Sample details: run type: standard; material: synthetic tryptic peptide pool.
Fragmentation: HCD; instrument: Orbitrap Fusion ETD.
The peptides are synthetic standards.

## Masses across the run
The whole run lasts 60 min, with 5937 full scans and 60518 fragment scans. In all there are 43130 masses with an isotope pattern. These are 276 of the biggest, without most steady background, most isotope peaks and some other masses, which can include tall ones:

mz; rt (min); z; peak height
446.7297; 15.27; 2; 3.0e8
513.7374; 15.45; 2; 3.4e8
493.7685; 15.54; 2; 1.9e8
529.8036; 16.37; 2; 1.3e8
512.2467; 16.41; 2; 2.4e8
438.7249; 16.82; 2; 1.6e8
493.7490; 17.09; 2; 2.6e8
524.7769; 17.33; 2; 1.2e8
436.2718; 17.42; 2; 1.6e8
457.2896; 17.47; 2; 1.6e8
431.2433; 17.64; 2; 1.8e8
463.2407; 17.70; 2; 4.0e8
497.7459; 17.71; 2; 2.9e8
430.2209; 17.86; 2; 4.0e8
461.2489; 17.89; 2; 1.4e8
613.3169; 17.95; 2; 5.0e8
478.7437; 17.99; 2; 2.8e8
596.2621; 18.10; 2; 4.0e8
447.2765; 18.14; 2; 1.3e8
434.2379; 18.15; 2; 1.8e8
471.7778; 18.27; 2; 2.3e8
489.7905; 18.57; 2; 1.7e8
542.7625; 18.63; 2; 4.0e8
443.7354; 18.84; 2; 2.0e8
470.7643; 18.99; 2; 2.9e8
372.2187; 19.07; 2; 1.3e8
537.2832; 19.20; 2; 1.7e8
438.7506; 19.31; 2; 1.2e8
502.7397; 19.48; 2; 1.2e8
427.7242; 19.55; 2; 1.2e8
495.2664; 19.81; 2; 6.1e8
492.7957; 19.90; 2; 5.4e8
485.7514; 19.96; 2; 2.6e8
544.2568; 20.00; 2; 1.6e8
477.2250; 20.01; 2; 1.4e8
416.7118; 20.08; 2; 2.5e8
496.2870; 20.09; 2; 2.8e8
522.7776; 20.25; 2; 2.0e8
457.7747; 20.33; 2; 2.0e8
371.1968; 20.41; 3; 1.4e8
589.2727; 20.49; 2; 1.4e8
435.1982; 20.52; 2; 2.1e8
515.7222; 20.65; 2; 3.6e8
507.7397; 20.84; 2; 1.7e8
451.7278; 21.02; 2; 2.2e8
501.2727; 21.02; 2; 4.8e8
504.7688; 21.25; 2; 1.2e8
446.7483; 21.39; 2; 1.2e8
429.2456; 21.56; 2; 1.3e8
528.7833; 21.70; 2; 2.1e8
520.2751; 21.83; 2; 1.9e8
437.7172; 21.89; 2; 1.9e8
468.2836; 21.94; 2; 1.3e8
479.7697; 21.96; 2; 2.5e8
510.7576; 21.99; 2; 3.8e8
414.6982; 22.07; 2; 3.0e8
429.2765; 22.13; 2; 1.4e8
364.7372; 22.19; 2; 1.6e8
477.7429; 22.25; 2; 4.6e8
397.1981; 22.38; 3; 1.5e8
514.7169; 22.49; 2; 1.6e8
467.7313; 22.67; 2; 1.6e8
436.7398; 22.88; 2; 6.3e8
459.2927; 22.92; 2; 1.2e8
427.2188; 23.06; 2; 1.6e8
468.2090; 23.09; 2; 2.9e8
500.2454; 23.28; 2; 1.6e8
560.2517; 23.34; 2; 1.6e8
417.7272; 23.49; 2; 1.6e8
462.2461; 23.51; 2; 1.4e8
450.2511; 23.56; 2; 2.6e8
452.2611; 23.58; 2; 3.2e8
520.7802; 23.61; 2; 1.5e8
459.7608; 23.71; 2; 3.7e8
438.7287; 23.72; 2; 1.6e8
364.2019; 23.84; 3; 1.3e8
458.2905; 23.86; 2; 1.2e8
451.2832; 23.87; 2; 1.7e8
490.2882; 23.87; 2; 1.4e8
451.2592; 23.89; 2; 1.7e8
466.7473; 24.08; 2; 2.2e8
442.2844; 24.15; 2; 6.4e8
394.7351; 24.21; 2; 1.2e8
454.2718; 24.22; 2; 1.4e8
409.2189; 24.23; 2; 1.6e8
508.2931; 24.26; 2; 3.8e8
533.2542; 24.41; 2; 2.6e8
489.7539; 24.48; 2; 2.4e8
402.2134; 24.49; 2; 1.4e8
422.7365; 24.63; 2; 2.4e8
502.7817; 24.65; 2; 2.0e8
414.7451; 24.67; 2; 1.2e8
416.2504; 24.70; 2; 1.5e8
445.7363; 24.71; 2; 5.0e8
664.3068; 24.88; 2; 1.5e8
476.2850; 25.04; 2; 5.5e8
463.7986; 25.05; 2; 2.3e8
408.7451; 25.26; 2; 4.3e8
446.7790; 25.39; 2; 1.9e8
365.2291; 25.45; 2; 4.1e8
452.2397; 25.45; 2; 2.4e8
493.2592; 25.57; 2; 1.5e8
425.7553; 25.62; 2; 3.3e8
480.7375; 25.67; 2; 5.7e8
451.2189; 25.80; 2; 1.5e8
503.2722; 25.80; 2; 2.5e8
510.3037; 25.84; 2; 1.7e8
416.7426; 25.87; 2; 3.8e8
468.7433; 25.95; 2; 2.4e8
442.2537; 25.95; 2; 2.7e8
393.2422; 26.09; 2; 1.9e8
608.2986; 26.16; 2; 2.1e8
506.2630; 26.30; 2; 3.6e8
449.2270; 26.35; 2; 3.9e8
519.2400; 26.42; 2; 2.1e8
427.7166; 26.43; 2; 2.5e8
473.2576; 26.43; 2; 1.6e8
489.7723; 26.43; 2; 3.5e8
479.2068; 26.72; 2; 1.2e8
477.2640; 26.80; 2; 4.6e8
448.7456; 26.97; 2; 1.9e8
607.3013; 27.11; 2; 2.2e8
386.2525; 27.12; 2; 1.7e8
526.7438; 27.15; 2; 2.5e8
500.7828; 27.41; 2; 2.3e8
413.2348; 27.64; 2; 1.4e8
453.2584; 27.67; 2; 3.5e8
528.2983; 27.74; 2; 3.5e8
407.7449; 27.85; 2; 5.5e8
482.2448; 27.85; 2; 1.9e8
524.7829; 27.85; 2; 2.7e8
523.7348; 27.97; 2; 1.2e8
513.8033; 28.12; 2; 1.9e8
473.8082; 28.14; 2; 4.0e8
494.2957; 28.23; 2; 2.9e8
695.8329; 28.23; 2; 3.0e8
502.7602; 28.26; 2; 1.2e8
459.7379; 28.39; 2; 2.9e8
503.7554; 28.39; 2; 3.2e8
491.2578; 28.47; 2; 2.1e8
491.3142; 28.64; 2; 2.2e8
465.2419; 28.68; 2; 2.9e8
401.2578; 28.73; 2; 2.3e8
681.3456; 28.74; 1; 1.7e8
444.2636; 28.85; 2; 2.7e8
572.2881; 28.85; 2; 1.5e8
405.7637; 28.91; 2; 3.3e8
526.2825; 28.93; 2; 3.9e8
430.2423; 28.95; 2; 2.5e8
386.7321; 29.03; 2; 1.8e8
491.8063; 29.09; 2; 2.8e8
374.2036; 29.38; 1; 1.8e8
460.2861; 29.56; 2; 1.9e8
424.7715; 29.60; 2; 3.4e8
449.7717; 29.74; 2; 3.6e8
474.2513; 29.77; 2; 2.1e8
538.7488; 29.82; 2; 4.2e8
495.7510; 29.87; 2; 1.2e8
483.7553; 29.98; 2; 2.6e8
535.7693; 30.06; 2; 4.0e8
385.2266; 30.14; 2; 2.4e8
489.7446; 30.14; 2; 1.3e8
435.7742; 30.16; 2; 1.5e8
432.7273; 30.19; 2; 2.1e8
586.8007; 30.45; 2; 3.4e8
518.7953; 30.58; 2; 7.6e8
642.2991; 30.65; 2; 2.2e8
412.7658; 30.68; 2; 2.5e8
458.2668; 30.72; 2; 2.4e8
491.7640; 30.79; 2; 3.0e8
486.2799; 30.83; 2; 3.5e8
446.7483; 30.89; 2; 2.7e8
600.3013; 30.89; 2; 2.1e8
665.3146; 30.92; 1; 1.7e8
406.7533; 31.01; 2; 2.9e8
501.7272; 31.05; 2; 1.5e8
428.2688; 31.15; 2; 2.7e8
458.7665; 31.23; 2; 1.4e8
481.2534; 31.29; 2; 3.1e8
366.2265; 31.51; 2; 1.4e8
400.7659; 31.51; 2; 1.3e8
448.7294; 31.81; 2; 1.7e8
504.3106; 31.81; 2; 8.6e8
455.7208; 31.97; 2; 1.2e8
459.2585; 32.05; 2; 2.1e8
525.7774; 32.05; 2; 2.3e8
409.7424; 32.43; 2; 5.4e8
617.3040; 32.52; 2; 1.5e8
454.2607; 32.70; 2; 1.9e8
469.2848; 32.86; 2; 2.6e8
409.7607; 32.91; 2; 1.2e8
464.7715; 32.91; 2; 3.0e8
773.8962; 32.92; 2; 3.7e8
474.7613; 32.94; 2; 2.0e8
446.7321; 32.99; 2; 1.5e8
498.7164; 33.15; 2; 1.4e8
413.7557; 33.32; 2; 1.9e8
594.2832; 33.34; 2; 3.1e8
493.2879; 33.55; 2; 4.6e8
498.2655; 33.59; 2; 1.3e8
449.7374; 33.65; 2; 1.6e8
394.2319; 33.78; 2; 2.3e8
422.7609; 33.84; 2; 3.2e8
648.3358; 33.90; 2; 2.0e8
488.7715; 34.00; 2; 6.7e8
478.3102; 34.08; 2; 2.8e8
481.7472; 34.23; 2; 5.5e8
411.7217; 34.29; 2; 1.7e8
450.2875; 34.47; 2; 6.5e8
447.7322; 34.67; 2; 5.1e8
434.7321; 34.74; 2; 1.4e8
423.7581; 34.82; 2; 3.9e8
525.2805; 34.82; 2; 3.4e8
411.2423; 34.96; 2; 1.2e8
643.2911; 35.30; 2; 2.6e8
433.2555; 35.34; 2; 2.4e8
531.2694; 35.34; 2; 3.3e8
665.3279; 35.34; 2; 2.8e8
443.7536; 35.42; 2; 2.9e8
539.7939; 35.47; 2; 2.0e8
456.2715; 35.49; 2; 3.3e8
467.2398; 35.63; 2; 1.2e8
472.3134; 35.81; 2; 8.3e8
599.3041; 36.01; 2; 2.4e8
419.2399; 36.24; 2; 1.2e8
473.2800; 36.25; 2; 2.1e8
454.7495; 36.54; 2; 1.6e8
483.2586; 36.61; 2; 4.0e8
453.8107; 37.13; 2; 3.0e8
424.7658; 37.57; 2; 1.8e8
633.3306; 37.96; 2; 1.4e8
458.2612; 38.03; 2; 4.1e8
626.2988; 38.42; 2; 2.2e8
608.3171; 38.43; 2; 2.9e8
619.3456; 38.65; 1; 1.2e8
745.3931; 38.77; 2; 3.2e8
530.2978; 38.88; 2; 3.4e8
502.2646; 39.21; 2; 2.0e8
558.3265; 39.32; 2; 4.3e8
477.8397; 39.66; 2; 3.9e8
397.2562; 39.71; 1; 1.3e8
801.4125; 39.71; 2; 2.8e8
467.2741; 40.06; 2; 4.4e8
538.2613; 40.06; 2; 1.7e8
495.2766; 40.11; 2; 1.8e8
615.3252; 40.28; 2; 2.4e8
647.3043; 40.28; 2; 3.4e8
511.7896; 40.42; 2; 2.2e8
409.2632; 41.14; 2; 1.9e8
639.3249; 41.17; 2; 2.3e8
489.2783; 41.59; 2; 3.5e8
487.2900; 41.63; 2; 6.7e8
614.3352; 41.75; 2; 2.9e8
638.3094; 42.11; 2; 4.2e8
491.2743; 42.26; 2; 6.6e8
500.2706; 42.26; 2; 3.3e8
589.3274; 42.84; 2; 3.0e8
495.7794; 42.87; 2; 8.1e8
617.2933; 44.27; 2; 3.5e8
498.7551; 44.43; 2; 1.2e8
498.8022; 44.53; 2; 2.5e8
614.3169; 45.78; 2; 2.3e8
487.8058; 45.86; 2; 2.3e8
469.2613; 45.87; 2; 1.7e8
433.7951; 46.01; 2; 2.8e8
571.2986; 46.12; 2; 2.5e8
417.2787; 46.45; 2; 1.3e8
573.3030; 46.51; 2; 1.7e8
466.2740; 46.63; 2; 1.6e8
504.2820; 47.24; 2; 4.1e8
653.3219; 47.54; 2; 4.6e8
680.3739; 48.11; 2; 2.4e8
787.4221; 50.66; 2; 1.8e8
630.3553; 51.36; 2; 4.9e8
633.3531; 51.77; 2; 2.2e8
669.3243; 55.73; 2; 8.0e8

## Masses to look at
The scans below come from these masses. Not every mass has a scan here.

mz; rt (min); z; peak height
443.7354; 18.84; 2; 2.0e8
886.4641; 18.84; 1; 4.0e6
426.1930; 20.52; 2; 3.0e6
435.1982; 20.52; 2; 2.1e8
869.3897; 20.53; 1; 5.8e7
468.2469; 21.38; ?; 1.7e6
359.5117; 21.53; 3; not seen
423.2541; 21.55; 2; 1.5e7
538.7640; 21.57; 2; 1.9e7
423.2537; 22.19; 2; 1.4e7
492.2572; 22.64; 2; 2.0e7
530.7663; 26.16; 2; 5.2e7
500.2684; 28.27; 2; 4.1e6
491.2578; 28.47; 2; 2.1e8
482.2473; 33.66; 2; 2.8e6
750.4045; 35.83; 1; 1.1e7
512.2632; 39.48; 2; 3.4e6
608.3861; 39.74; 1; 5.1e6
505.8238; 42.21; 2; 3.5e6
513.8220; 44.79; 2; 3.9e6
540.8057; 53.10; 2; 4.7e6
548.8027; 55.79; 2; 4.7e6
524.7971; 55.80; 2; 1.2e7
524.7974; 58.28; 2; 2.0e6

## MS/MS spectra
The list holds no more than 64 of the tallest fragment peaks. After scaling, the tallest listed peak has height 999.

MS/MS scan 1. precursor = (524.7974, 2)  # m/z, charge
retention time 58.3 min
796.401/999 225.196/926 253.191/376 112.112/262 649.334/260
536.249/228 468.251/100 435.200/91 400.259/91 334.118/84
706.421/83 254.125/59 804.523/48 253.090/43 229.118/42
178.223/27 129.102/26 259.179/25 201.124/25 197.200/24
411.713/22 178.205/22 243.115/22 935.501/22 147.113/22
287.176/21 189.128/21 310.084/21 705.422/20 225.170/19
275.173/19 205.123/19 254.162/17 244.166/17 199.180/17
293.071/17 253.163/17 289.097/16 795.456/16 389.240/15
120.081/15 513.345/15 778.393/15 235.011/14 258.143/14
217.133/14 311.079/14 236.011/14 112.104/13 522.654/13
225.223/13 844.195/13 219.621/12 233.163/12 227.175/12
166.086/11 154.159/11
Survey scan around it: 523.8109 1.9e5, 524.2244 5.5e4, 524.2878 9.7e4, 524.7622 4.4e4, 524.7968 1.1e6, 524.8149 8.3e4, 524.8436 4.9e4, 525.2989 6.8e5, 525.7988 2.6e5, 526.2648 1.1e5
Peptide: none found

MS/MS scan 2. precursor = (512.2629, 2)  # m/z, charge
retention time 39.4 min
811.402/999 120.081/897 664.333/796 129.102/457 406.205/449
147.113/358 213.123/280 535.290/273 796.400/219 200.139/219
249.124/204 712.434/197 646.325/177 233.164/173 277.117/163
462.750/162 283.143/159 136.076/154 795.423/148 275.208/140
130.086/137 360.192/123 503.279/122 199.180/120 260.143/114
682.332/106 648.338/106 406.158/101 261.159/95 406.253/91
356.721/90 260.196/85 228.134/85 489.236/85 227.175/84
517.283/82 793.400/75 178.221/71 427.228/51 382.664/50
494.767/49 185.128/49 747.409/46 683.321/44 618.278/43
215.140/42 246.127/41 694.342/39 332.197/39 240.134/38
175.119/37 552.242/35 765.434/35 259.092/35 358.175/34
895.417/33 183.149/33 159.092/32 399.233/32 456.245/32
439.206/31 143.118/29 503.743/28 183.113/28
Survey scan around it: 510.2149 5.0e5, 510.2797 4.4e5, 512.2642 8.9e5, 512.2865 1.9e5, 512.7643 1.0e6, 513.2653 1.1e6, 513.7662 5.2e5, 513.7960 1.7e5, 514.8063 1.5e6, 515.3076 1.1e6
Peptide: (ac)-GLFEEMKK, 90%
Peak labels: y6 = 811.402, imm(F) = 120.081, y5 = 664.333, y1-18 = 129.102, y6^2+ = 406.205, y1 = 147.113, b2 = 213.123, y4 = 535.290, int FE-28 = 249.124, y5-18 = 646.325, int LF-28 = 233.164, int FE = 277.117, y7^2+ = 462.750, y2 = 275.208, y1-17 = 130.086, b3 = 360.192, int MK = 260.143, int LF = 261.159, y3 = 406.253, b4 = 489.236, y4-18 = 517.283, a2 = 185.128, b5 = 618.278, a3 = 332.197, int EE = 259.092, b7^2+ = 439.206

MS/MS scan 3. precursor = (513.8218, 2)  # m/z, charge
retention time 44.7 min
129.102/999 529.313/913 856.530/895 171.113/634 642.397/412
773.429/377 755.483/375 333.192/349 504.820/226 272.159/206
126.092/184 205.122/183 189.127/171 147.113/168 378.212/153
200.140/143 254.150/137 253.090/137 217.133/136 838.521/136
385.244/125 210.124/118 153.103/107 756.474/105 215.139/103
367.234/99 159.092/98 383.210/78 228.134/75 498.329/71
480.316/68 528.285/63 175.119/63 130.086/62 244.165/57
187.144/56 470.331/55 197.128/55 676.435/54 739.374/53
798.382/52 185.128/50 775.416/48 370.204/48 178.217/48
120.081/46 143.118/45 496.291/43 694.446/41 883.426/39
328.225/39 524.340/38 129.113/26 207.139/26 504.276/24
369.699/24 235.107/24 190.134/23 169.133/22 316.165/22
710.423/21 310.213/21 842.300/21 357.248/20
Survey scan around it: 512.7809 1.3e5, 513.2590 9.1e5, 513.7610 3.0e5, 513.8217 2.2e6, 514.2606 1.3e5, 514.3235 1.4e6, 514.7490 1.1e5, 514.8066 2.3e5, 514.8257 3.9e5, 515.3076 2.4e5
Peptide: (ac)-KTLLPVWK, 90%
Peak labels: y1-18 = 129.102, y4 = 529.313, y7 = 856.530, b1 = 171.113, y5 = 642.397, y6 = 755.483, y2 = 333.192, precursor-18^2+ = 504.820, b2 = 272.159, y1 = 147.113, b2-18 = 254.150, y7-18 = 838.521, b3 = 385.244, int TL = 215.139, b3-18 = 367.234, imm(W) = 159.092, int PVW = 383.210, b4 = 498.329, b4-18 = 480.316, y1-17 = 130.086, a2 = 244.165, int TL-28 = 187.144, a4 = 470.331, int PV = 197.128, b6-18 = 676.435, a1 = 143.118, int LPVW = 496.291, b6 = 694.446, int TLL = 328.225, int PV-28 = 169.133, y2-17 = 316.165, int LPV = 310.213, a3 = 357.248

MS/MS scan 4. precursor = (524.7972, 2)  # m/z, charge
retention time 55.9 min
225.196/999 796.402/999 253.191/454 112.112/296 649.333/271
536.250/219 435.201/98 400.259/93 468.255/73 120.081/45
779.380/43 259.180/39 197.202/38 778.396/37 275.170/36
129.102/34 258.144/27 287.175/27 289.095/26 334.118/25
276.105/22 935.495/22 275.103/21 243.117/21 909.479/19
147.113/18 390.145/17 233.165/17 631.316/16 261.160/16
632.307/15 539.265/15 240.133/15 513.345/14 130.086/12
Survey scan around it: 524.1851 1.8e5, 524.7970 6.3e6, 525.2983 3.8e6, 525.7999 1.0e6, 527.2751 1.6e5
Peptide: (+26)-LLFLTC(cam)QK, 50%; something else, 50%
Peak labels: a2 = 225.196, y6 = 796.402, b2 = 253.191, a1 = 112.112, y5 = 649.333, y4 = 536.250, y3 = 435.201, b3 = 400.259, imm(F) = 120.081, y6-17 = 779.380, y6-18 = 778.396, y2 = 275.170, y1-18 = 129.102, y2-17 = 258.144, int C(cam)Q = 289.095, y7 = 909.479, y1 = 147.113, int TC(cam)Q = 390.145, int LF-28 = 233.165, int LF = 261.160, y5-17 = 632.307, b4 = 513.345, y1-17 = 130.086

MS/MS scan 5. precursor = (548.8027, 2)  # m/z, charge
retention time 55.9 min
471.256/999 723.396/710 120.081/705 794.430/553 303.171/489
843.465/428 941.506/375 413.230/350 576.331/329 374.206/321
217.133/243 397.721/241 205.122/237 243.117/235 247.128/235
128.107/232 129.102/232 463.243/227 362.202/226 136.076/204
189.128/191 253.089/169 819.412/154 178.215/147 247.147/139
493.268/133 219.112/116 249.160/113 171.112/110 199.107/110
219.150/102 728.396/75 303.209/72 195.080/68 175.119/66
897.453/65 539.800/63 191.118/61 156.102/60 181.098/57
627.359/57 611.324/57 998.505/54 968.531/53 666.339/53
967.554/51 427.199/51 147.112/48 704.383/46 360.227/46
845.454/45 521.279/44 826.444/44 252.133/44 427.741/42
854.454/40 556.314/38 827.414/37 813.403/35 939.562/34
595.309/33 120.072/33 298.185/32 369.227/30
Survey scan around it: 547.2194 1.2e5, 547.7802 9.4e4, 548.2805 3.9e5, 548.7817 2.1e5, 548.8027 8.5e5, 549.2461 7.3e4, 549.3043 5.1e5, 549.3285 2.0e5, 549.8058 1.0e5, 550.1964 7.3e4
Peptide: (ac)-IFAFIC(cam)RK, 85%; something else, 15%
Peak labels: y7^2+ = 471.256, y5 = 723.396, imm(F) = 120.081, y6 = 794.430, b2 = 303.171, y7 = 941.506, y4 = 576.331, b3 = 374.206, y6^2+ = 397.721, a1 = 128.107, y1-18 = 129.102, y3 = 463.243, y5^2+ = 362.202, int FA = 219.112, y2 = 303.209, precursor-18^2+ = 539.800, int FA-28 = 191.118, b1 = 156.102, y1 = 147.112, b4 = 521.279

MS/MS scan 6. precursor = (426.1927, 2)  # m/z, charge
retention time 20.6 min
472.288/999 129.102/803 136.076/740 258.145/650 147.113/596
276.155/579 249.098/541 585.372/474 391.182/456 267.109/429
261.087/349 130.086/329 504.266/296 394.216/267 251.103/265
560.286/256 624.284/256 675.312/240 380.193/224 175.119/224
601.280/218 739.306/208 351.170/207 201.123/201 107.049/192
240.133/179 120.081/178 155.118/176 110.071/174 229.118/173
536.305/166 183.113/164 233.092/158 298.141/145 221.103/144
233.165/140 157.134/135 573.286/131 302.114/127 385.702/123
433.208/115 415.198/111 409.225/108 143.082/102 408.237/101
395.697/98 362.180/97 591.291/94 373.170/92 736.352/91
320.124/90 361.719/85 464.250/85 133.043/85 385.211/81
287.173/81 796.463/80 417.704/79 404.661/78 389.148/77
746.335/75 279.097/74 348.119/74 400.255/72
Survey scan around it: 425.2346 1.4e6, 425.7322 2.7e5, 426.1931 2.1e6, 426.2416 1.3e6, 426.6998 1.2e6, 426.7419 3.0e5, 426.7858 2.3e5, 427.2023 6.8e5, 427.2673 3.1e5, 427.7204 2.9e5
Peptide: DYS(-h2o)IDEK, 75%; D(-h2o)YSIDEK, 15%
The site of the modification is ambiguous.
Peak labels, taking the likeliest candidate: y1-18 = 129.102, imm(Y) = 136.076, y2-18 = 258.145, y1 = 147.113, y2 = 276.155, y3 = 391.182, b2-18 = 261.087, y1-17 = 130.086, y4 = 504.266, a2 = 251.103, int S(-h2o)ID = 298.141, y5 = 573.286, y3-18 = 373.170, y6 = 736.352, a3 = 320.124, b2 = 279.097, b3 = 348.119

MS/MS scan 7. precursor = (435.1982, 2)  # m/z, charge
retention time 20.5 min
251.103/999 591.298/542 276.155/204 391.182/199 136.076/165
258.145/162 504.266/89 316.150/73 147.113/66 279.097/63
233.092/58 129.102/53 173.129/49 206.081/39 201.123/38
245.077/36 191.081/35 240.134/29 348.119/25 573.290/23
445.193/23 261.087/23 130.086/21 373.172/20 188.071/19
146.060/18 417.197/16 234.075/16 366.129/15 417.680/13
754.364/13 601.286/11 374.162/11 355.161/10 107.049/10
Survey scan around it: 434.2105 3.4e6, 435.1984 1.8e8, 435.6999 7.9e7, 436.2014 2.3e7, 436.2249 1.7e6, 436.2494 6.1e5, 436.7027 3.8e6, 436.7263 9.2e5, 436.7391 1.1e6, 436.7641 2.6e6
Peptide: DYSIDEK, 99%
Peak labels: a2 = 251.103, y5 = 591.298, y2 = 276.155, y3 = 391.182, imm(Y) = 136.076, y2-18 = 258.145, y4 = 504.266, int SID = 316.150, y1 = 147.113, b2 = 279.097, y1-18 = 129.102, int SI-28 = 173.129, int SI = 201.123, int DE = 245.077, b3-18 = 348.119, y5-18 = 573.290, int SIDE = 445.193, b2-18 = 261.087, y1-17 = 130.086, y3-18 = 373.172, b3 = 366.129, y6 = 754.364

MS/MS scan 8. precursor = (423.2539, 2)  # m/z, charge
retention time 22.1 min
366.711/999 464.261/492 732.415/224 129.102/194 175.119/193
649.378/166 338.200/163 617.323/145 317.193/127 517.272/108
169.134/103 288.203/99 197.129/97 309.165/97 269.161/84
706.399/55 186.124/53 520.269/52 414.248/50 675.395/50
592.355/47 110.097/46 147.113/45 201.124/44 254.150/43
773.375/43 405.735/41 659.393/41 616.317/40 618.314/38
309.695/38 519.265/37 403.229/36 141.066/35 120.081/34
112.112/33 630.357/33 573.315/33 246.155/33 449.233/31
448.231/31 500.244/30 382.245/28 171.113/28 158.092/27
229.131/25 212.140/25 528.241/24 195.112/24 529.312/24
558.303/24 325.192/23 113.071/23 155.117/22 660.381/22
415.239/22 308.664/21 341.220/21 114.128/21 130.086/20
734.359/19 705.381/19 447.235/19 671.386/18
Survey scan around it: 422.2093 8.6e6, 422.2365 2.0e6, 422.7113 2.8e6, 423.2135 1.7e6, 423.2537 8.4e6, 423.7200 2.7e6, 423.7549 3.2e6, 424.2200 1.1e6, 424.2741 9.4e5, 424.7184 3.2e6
Peptide: (+26)-LGGKFAAR, 50%; something else, 50%
Peak labels: y4 = 464.261, y1 = 175.119, y6 = 649.378, y3 = 317.193, a2 = 169.134, b2 = 197.129, y7 = 706.399, precursor-18^2+ = 414.248, y5 = 592.355, b3 = 254.150, imm(F) = 120.081, a1 = 112.112, y2 = 246.155, b4 = 382.245, y1-17 = 158.092, y2-17 = 229.131, b5 = 529.312, y6^2+ = 325.192, y4-17 = 447.235, b7 = 671.386

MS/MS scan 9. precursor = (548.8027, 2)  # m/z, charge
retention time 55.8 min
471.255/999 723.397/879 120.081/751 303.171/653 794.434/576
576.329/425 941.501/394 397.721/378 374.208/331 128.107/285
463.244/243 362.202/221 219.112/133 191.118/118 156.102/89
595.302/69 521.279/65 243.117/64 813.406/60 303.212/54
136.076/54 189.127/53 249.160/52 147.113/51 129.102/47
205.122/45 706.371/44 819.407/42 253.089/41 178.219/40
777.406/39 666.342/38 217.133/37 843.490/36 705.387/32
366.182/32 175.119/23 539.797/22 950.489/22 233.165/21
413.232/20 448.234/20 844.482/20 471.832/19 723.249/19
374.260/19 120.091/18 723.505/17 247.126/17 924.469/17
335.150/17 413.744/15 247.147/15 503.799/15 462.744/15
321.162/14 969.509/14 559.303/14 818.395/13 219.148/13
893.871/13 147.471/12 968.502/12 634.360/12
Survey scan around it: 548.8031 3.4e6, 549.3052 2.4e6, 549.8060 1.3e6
Same precursor as scan 5 and at about the same time. The peaks in common include that scan's y3, y4, y5, y5^2+, y6, y6^2+, y7 and y7^2+.
Peptide: (ac)-IFAFIC(cam)RK, 85%; something else, 15%
Peak labels: y7^2+ = 471.255, y5 = 723.397, imm(F) = 120.081, b2 = 303.171, y6 = 794.434, y4 = 576.329, y7 = 941.501, y6^2+ = 397.721, b3 = 374.208, a1 = 128.107, y3 = 463.244, y5^2+ = 362.202, int FA = 219.112, int FA-28 = 191.118, b1 = 156.102, b4 = 521.279, y2 = 303.212, y1 = 147.113, y1-18 = 129.102, y5-17 = 706.371, y6-17 = 777.406, int FAF = 366.182, precursor-18^2+ = 539.797, b7 = 950.489, y7-17 = 924.469, y7-17^2+ = 462.744, y4-17 = 559.303, b5 = 634.360

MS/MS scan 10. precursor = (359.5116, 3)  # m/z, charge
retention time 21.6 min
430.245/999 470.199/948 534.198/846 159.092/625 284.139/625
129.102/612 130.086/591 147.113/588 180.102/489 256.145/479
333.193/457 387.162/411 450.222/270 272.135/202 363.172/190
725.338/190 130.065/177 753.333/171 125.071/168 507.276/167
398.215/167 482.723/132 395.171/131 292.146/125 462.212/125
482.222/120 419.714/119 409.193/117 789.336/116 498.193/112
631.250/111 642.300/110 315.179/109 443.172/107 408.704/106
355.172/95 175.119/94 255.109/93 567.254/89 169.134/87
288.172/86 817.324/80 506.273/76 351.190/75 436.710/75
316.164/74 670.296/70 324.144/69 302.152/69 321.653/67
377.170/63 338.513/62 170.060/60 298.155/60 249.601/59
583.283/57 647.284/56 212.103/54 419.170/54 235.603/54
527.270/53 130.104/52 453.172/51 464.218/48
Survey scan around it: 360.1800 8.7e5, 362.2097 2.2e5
Peptide: LM(ox)DRDPWK, 99%
Peak labels: y3 = 430.245, int M(ox)DRD = 534.198, imm(W) = 159.092, y1-18 = 129.102, y1-17 = 130.086, y1 = 147.113, y2 = 333.193, int DRD = 387.162, y7-64^2+ = 450.222, y7^2+ isotope = 482.723, y7^2+ = 482.222, y6^2+ = 408.704, y5^2+ = 351.190, y2-17 = 316.164, b5^2+ = 324.144, b5-64 = 583.283, b5 = 647.284, int M(ox)DR = 419.170

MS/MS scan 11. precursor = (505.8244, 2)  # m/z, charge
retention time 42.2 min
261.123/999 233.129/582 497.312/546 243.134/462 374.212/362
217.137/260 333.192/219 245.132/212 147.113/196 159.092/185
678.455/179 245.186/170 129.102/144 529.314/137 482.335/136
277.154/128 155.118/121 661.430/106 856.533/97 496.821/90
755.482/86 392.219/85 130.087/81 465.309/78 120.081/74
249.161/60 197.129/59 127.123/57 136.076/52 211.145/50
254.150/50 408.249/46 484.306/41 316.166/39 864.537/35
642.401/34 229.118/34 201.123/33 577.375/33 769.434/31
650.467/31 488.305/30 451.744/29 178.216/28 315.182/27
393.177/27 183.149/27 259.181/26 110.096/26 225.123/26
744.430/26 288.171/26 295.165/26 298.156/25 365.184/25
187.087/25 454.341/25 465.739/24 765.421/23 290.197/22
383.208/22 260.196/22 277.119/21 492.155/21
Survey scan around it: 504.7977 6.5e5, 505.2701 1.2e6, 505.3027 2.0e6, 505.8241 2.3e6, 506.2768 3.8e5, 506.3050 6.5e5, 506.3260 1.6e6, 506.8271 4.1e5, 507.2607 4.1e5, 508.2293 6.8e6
Compared with scan 3, the neutral mass is about 15.99 Da lighter. Shared peaks include that scan's y1, y2, y4, y5, y6 and y7. Shifted by that mass: that scan's b1 to 155.118, b4 to 482.335, b6 to 678.455.
Peptide: (+26)-KTLLPVWK, 90%
Peak labels: precursor-17^2+ = 497.312, y2 = 333.192, y1 = 147.113, imm(W) = 159.092, b6 = 678.455, y1-18 = 129.102, y4 = 529.314, b4 = 482.335, b1 = 155.118, b6-17 = 661.430, y7 = 856.533, precursor-18^2+ = 496.821, y6 = 755.482, y1-17 = 130.087, b4-17 = 465.309, a1 = 127.123, y2-17 = 316.166, b7 = 864.537, y5 = 642.401, y2-18 = 315.182, a4 = 454.341, b5^2+ = 290.197, int PVW = 383.208

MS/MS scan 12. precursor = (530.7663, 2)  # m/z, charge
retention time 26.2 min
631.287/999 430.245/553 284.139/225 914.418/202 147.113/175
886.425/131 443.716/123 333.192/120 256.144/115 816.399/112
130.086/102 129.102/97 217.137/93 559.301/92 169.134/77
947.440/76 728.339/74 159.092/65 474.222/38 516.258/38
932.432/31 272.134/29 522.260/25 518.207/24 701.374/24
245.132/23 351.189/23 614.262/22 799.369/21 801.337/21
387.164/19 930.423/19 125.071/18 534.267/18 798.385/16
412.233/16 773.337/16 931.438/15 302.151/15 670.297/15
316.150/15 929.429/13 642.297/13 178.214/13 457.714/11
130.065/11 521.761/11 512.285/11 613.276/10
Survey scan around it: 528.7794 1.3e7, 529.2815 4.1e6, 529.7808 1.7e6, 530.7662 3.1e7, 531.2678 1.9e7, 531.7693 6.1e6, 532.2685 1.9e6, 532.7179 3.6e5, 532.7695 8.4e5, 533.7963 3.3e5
Against scan 10, the neutral mass is about 15.99 Da lighter. Recurring here: scan 10's y1, y2, y3 and y5^2+. Moved by the same mass, divided by the ion's charge: that scan's b5 to 631.287, b5^2+ to 316.150, y7^2+ to 474.222.
Peptide: LMDRDPWK, 99%
Peak labels: b5 = 631.287, y3 = 430.245, int PW = 284.139, b7 = 914.418, y1 = 147.113, a7 = 886.425, y2 = 333.192, int PW-28 = 256.144, y6 = 816.399, y1-17 = 130.086, y1-18 = 129.102, a2 = 217.137, y7 = 947.440, b6 = 728.339, imm(W) = 159.092, y7^2+ = 474.222, b4 = 516.258, int DR = 272.134, int MDRD = 518.207, y5 = 701.374, b2 = 245.132, y5^2+ = 351.189, b5-17 = 614.262, y6-17 = 799.369, int DRD = 387.164, y6-18 = 798.385, y3-18 = 412.233, b5^2+ = 316.150, y7-18 = 929.429, b7^2+ = 457.714, precursor-18^2+ = 521.761, b5-18 = 613.276

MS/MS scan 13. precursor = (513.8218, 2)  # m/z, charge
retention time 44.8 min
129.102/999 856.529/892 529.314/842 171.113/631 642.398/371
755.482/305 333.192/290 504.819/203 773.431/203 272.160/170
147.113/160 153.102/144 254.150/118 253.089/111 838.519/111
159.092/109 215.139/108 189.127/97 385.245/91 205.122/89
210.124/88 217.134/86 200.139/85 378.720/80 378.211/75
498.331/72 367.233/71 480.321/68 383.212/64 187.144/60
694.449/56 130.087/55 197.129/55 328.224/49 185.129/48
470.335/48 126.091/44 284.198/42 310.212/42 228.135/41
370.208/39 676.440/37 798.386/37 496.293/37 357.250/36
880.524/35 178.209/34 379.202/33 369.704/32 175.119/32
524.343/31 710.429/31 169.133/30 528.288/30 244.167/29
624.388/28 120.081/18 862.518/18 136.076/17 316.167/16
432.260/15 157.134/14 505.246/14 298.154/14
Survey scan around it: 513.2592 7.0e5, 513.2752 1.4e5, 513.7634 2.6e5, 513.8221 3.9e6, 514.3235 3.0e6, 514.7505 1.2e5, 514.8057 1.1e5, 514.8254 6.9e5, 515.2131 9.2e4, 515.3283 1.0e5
Same precursor as scan 3 and at about the same time. Recurring here: scan 3's b4, b6, y1, y2, y4, y5, y6 and y7.
Peptide: (ac)-KTLLPVWK, 90%
Peak labels: y1-18 = 129.102, y7 = 856.529, y4 = 529.314, b1 = 171.113, y5 = 642.398, y6 = 755.482, y2 = 333.192, precursor-18^2+ = 504.819, b2 = 272.160, y1 = 147.113, b2-18 = 254.150, y7-18 = 838.519, imm(W) = 159.092, int TL = 215.139, b3 = 385.245, b4 = 498.331, b3-18 = 367.233, b4-18 = 480.321, int TL-28 = 187.144, b6 = 694.449, y1-17 = 130.087, int PV = 197.129, int TLL = 328.224, a4 = 470.335, int LPV = 310.212, b6-18 = 676.440, int LPVW = 496.293, a3 = 357.250, b7 = 880.524, int PV-28 = 169.133, a2 = 244.167, b7-18 = 862.518, y2-17 = 316.167, y3 = 432.260

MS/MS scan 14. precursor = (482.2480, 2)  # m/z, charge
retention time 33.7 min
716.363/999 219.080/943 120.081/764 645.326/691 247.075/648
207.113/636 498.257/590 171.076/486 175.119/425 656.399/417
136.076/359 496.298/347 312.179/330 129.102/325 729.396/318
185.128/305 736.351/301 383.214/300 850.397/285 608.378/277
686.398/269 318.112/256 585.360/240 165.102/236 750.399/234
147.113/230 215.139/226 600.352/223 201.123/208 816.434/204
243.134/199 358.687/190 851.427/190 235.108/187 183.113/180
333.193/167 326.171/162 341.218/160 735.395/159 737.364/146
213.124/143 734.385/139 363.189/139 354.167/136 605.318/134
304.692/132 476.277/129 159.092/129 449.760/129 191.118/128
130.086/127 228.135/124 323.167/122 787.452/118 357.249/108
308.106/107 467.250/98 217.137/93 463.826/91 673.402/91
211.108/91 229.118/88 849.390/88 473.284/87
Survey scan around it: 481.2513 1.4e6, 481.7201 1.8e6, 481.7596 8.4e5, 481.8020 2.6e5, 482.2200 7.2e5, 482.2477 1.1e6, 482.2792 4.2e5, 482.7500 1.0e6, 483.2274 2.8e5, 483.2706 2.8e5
Peptide: LNMELSEK, 90%
Peak labels: y1-18 = 129.102, y6 = 736.351, y7 = 850.397, y1 = 147.113, y3 = 363.189, y5 = 605.318, y4 = 476.277, y1-17 = 130.086, b2 = 228.135, b2-17 = 211.108

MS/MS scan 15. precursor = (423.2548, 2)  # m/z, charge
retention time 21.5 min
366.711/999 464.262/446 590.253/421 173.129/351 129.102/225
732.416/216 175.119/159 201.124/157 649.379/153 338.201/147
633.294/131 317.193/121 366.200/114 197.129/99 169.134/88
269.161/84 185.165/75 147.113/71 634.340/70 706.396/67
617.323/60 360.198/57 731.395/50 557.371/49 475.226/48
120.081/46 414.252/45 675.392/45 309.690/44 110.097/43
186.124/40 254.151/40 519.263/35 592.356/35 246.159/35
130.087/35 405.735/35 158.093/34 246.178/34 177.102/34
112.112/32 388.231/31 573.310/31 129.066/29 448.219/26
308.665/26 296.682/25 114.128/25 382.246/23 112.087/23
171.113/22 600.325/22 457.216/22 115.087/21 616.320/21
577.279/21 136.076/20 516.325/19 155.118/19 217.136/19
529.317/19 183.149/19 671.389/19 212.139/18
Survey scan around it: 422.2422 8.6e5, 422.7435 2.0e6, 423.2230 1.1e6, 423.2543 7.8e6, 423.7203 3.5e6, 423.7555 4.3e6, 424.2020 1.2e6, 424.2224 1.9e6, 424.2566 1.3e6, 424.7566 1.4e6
Peptide: none found

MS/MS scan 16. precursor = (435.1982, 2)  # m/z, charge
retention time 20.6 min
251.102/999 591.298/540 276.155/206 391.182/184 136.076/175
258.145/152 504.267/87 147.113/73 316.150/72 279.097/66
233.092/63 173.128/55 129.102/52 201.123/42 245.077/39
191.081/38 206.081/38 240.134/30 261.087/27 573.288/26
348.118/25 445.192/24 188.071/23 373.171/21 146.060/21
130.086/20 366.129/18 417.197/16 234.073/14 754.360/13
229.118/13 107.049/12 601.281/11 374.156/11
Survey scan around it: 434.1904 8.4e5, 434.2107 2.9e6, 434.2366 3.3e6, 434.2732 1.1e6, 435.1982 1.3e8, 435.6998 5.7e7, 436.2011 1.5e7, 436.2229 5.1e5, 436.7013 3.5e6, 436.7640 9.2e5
Same precursor as scan 7 and at about the same time. Shared peaks include scan 7's b2, b3, y1, y2, y3, y4, y5 and y6.
Peptide: DYSIDEK, 99%
Peak labels: a2 = 251.102, y5 = 591.298, y2 = 276.155, y3 = 391.182, imm(Y) = 136.076, y2-18 = 258.145, y4 = 504.267, y1 = 147.113, int SID = 316.150, b2 = 279.097, int SI-28 = 173.128, y1-18 = 129.102, int SI = 201.123, int DE = 245.077, b2-18 = 261.087, y5-18 = 573.288, b3-18 = 348.118, int SIDE = 445.192, y3-18 = 373.171, y1-17 = 130.086, b3 = 366.129, y6 = 754.360, int ID = 229.118, y3-17 = 374.156

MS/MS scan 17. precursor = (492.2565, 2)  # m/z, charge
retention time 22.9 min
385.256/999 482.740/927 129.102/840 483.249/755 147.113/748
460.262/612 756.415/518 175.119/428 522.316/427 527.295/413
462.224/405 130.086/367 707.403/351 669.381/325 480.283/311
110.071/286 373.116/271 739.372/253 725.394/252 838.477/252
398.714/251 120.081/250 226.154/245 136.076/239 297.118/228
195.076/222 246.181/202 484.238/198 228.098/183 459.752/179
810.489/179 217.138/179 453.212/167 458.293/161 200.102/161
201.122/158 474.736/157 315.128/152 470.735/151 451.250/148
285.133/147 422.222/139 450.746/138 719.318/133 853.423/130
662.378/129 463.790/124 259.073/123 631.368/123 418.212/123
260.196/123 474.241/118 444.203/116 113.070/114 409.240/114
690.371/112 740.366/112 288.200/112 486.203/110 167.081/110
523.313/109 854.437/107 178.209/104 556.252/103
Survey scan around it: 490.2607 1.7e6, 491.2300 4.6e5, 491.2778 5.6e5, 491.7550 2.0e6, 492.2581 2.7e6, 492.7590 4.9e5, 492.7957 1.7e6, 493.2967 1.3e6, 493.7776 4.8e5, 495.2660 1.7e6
Peptide: (+26)-NSSFHPIR, 85%; QM(ox)NLAYVK at M+1, 10%
The fragments do not clearly separate these candidates.
Peak labels, taking the likeliest candidate: y3 = 385.256, precursor-18^2+ = 483.249, y6 = 756.415, y1 = 175.119, y4 = 522.316, y5 = 669.381, imm(H) = 110.071, imm(F) = 120.081, b3-18 = 297.118, b2 = 228.098, a2 = 200.102, b3 = 315.128, y7^2+ = 422.222, a1 = 113.070, y2 = 288.200

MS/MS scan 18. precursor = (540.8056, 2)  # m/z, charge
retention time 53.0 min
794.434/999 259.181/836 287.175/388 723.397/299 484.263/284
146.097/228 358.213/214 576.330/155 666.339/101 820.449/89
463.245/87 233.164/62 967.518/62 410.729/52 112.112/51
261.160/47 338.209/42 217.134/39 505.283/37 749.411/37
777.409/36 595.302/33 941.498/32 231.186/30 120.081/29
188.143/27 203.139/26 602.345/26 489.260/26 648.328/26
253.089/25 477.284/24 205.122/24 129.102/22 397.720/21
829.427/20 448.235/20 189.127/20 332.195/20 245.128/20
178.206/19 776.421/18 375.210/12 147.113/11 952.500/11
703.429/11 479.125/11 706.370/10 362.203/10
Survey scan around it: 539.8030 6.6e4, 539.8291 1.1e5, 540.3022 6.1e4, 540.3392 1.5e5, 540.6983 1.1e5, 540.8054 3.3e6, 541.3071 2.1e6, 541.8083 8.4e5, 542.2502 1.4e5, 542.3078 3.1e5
Peptide: none found

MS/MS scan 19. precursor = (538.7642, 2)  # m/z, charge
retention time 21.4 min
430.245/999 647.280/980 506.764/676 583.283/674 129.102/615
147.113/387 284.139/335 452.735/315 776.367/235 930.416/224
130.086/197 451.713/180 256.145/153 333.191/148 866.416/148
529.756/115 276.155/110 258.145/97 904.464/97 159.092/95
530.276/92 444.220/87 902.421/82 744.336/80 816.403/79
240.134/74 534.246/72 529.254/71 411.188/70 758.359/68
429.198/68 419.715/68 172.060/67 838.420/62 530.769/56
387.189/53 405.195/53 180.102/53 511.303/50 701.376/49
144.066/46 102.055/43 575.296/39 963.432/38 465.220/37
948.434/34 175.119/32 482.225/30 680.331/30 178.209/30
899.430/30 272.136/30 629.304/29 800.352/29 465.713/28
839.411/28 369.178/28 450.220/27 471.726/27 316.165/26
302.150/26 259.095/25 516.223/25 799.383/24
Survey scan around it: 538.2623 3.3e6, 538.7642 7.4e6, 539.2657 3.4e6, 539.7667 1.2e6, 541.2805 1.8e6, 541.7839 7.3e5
Same neutral mass as scan 10, in a different charge state and at about the same time. The peaks in common include that scan's b5, y1, y2, y3 and y7^2+.
Peptide: LM(ox)DRDPWK, 99%
Peak labels: y3 = 430.245, b5 = 647.280, precursor-64^2+ = 506.764, b5-64 = 583.283, y1-18 = 129.102, y1 = 147.113, b7 = 930.416, y1-17 = 130.086, y2 = 333.191, b7-64 = 866.416, precursor-18^2+ = 529.756, imm(W) = 159.092, a7 = 902.421, b6 = 744.336, y6 = 816.403, y5 = 701.376, y7 = 963.432, y7^2+ = 482.225, b7^2+ = 465.713, y7-64^2+ = 450.220, y2-17 = 316.165, y6-17 = 799.383

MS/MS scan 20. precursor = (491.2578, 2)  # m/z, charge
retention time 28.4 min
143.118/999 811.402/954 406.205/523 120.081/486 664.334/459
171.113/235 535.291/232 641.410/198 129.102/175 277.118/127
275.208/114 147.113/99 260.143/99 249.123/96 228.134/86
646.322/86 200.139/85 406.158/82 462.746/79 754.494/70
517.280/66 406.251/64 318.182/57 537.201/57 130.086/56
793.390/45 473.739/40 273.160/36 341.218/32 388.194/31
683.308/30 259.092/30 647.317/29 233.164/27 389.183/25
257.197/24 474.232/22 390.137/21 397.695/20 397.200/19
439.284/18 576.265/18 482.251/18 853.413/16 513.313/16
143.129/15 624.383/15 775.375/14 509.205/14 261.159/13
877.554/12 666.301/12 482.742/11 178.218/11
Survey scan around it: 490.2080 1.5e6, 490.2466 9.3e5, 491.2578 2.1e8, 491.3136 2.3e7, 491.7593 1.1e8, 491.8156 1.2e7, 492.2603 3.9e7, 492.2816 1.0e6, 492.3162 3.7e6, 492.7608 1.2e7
Compared with scan 2, the neutral mass is about 42.01 Da lighter. The peaks in common include that scan's y1, y2, y3, y4, y5, y6, y6^2+ and y7^2+. Moved by the same mass: scan 2's b2 to 171.113, b3 to 318.182, b5 to 576.265.
Peptide: GLFEEMKK, 99%
Peak labels: a2 = 143.118, y6 = 811.402, y6^2+ = 406.205, imm(F) = 120.081, y5 = 664.334, b2 = 171.113, y4 = 535.291, y1-18 = 129.102, int FE = 277.118, y2 = 275.208, y1 = 147.113, int MK = 260.143, int FE-28 = 249.123, y5-18 = 646.322, int FEE = 406.158, y7^2+ = 462.746, y4-18 = 517.280, y3 = 406.251, b3 = 318.182, int FEEM = 537.201, y1-17 = 130.086, y6-18 = 793.390, int EE = 259.092, int LF-28 = 233.164, int EMK = 389.183, y2-18 = 257.197, y6-17^2+ = 397.695, y6-18^2+ = 397.200, b5 = 576.265, precursor-18^2+ = 482.251, int LF = 261.159, precursor-17^2+ = 482.742

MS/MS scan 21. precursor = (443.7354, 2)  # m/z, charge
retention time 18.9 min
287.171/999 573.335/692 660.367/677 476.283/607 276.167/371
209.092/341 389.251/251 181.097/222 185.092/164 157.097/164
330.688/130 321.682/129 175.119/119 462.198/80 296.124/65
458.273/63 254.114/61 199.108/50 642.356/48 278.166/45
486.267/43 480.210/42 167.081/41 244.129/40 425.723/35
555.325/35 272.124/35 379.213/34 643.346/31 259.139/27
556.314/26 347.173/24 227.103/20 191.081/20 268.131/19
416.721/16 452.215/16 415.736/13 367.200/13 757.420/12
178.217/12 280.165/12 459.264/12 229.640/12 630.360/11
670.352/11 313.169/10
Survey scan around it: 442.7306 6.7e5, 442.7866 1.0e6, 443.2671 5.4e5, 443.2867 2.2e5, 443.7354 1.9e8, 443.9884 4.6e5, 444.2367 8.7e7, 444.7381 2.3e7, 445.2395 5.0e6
Peptide: EPSPSLTR, 99%
Peak labels: y5^2+ = 287.171, y5 = 573.335, y6 = 660.367, y4 = 476.283, y2 = 276.167, b2-18 = 209.092, y3 = 389.251, int PS = 185.092, int PS-28 = 157.097, y6^2+ = 330.688, y6-18^2+ = 321.682, y1 = 175.119, b3-18 = 296.124, y4-18 = 458.273, int SPS-18 = 254.114, a2 = 199.108, y6-18 = 642.356, y5-18^2+ = 278.166, b5-18 = 480.210, int PS-18 = 167.081, y5-18 = 555.325, int SPS = 272.124, y7^2+ = 379.213, y6-17 = 643.346, y2-17 = 259.139, y5-17 = 556.314, b2 = 227.103, y7 = 757.420, y4-18^2+ = 229.640

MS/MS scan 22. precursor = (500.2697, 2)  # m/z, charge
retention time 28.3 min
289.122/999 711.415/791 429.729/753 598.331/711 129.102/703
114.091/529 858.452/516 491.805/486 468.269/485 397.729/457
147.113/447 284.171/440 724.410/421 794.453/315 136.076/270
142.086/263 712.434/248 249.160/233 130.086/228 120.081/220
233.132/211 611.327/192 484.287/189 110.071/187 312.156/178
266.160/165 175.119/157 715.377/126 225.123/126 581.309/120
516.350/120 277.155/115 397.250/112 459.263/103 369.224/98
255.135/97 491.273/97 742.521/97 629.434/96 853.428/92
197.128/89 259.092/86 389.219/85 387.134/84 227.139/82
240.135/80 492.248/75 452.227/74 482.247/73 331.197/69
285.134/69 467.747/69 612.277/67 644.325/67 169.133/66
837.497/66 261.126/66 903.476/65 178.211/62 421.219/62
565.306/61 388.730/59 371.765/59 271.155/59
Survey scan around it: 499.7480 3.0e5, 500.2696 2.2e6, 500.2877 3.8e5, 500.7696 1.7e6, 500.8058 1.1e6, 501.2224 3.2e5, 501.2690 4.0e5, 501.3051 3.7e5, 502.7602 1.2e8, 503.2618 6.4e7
Peptide: (ac)-VM(ox)INSIHK, 90%
Peak labels: b2 = 289.122, y6 = 711.415, y7^2+ = 429.729, y5 = 598.331, y1-18 = 129.102, a1 = 114.091, y7 = 858.452, precursor-64^2+ = 468.269, y7-64^2+ = 397.729, y1 = 147.113, y2 = 284.171, y7-64 = 794.453, b1 = 142.086, y1-17 = 130.086, y4 = 484.287, imm(H) = 110.071, y2-18 = 266.160, b2-64 = 225.123, y5-17 = 581.309, b7 = 853.428, int NSIH = 452.227, a2 = 261.126, y7-17^2+ = 421.219

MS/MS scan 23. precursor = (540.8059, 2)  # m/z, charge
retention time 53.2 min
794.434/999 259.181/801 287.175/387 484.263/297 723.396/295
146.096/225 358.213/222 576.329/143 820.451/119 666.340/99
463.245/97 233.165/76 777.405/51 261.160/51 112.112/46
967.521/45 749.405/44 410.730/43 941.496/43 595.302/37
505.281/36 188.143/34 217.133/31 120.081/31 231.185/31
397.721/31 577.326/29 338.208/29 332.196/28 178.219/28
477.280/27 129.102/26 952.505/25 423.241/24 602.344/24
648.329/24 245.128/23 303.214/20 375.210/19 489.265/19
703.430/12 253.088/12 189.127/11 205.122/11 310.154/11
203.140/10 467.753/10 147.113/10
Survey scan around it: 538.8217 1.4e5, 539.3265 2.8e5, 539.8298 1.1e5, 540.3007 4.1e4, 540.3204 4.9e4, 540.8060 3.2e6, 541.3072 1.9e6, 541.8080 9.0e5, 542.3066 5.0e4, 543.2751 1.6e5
Peptide: no reliable match

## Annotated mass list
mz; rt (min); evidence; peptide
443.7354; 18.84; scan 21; EPSPSLTR
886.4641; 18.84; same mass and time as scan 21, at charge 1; EPSPSLTR
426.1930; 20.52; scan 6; DYS(-h2o)IDEK (site uncertain)
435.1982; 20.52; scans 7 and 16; DYSIDEK
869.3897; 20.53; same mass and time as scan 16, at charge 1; DYSIDEK
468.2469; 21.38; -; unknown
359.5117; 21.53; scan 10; LM(ox)DRDPWK
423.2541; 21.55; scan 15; unknown
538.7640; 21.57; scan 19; LM(ox)DRDPWK
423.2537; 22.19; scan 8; (+26)-LGGKFAAR (only a guess)
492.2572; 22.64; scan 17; (+26)-NSSFHPIR
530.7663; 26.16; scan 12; LMDRDPWK
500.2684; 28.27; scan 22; (ac)-VM(ox)INSIHK
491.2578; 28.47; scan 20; GLFEEMKK
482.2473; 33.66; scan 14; LNMELSEK
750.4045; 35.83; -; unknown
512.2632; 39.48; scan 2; (ac)-GLFEEMKK
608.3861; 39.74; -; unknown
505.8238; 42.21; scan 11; (+26)-KTLLPVWK
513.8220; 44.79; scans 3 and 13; (ac)-KTLLPVWK
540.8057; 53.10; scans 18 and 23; unknown
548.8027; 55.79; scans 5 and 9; (ac)-IFAFIC(cam)RK
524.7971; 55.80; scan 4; (+26)-LLFLTC(cam)QK (uncertain)
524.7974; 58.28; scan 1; unknown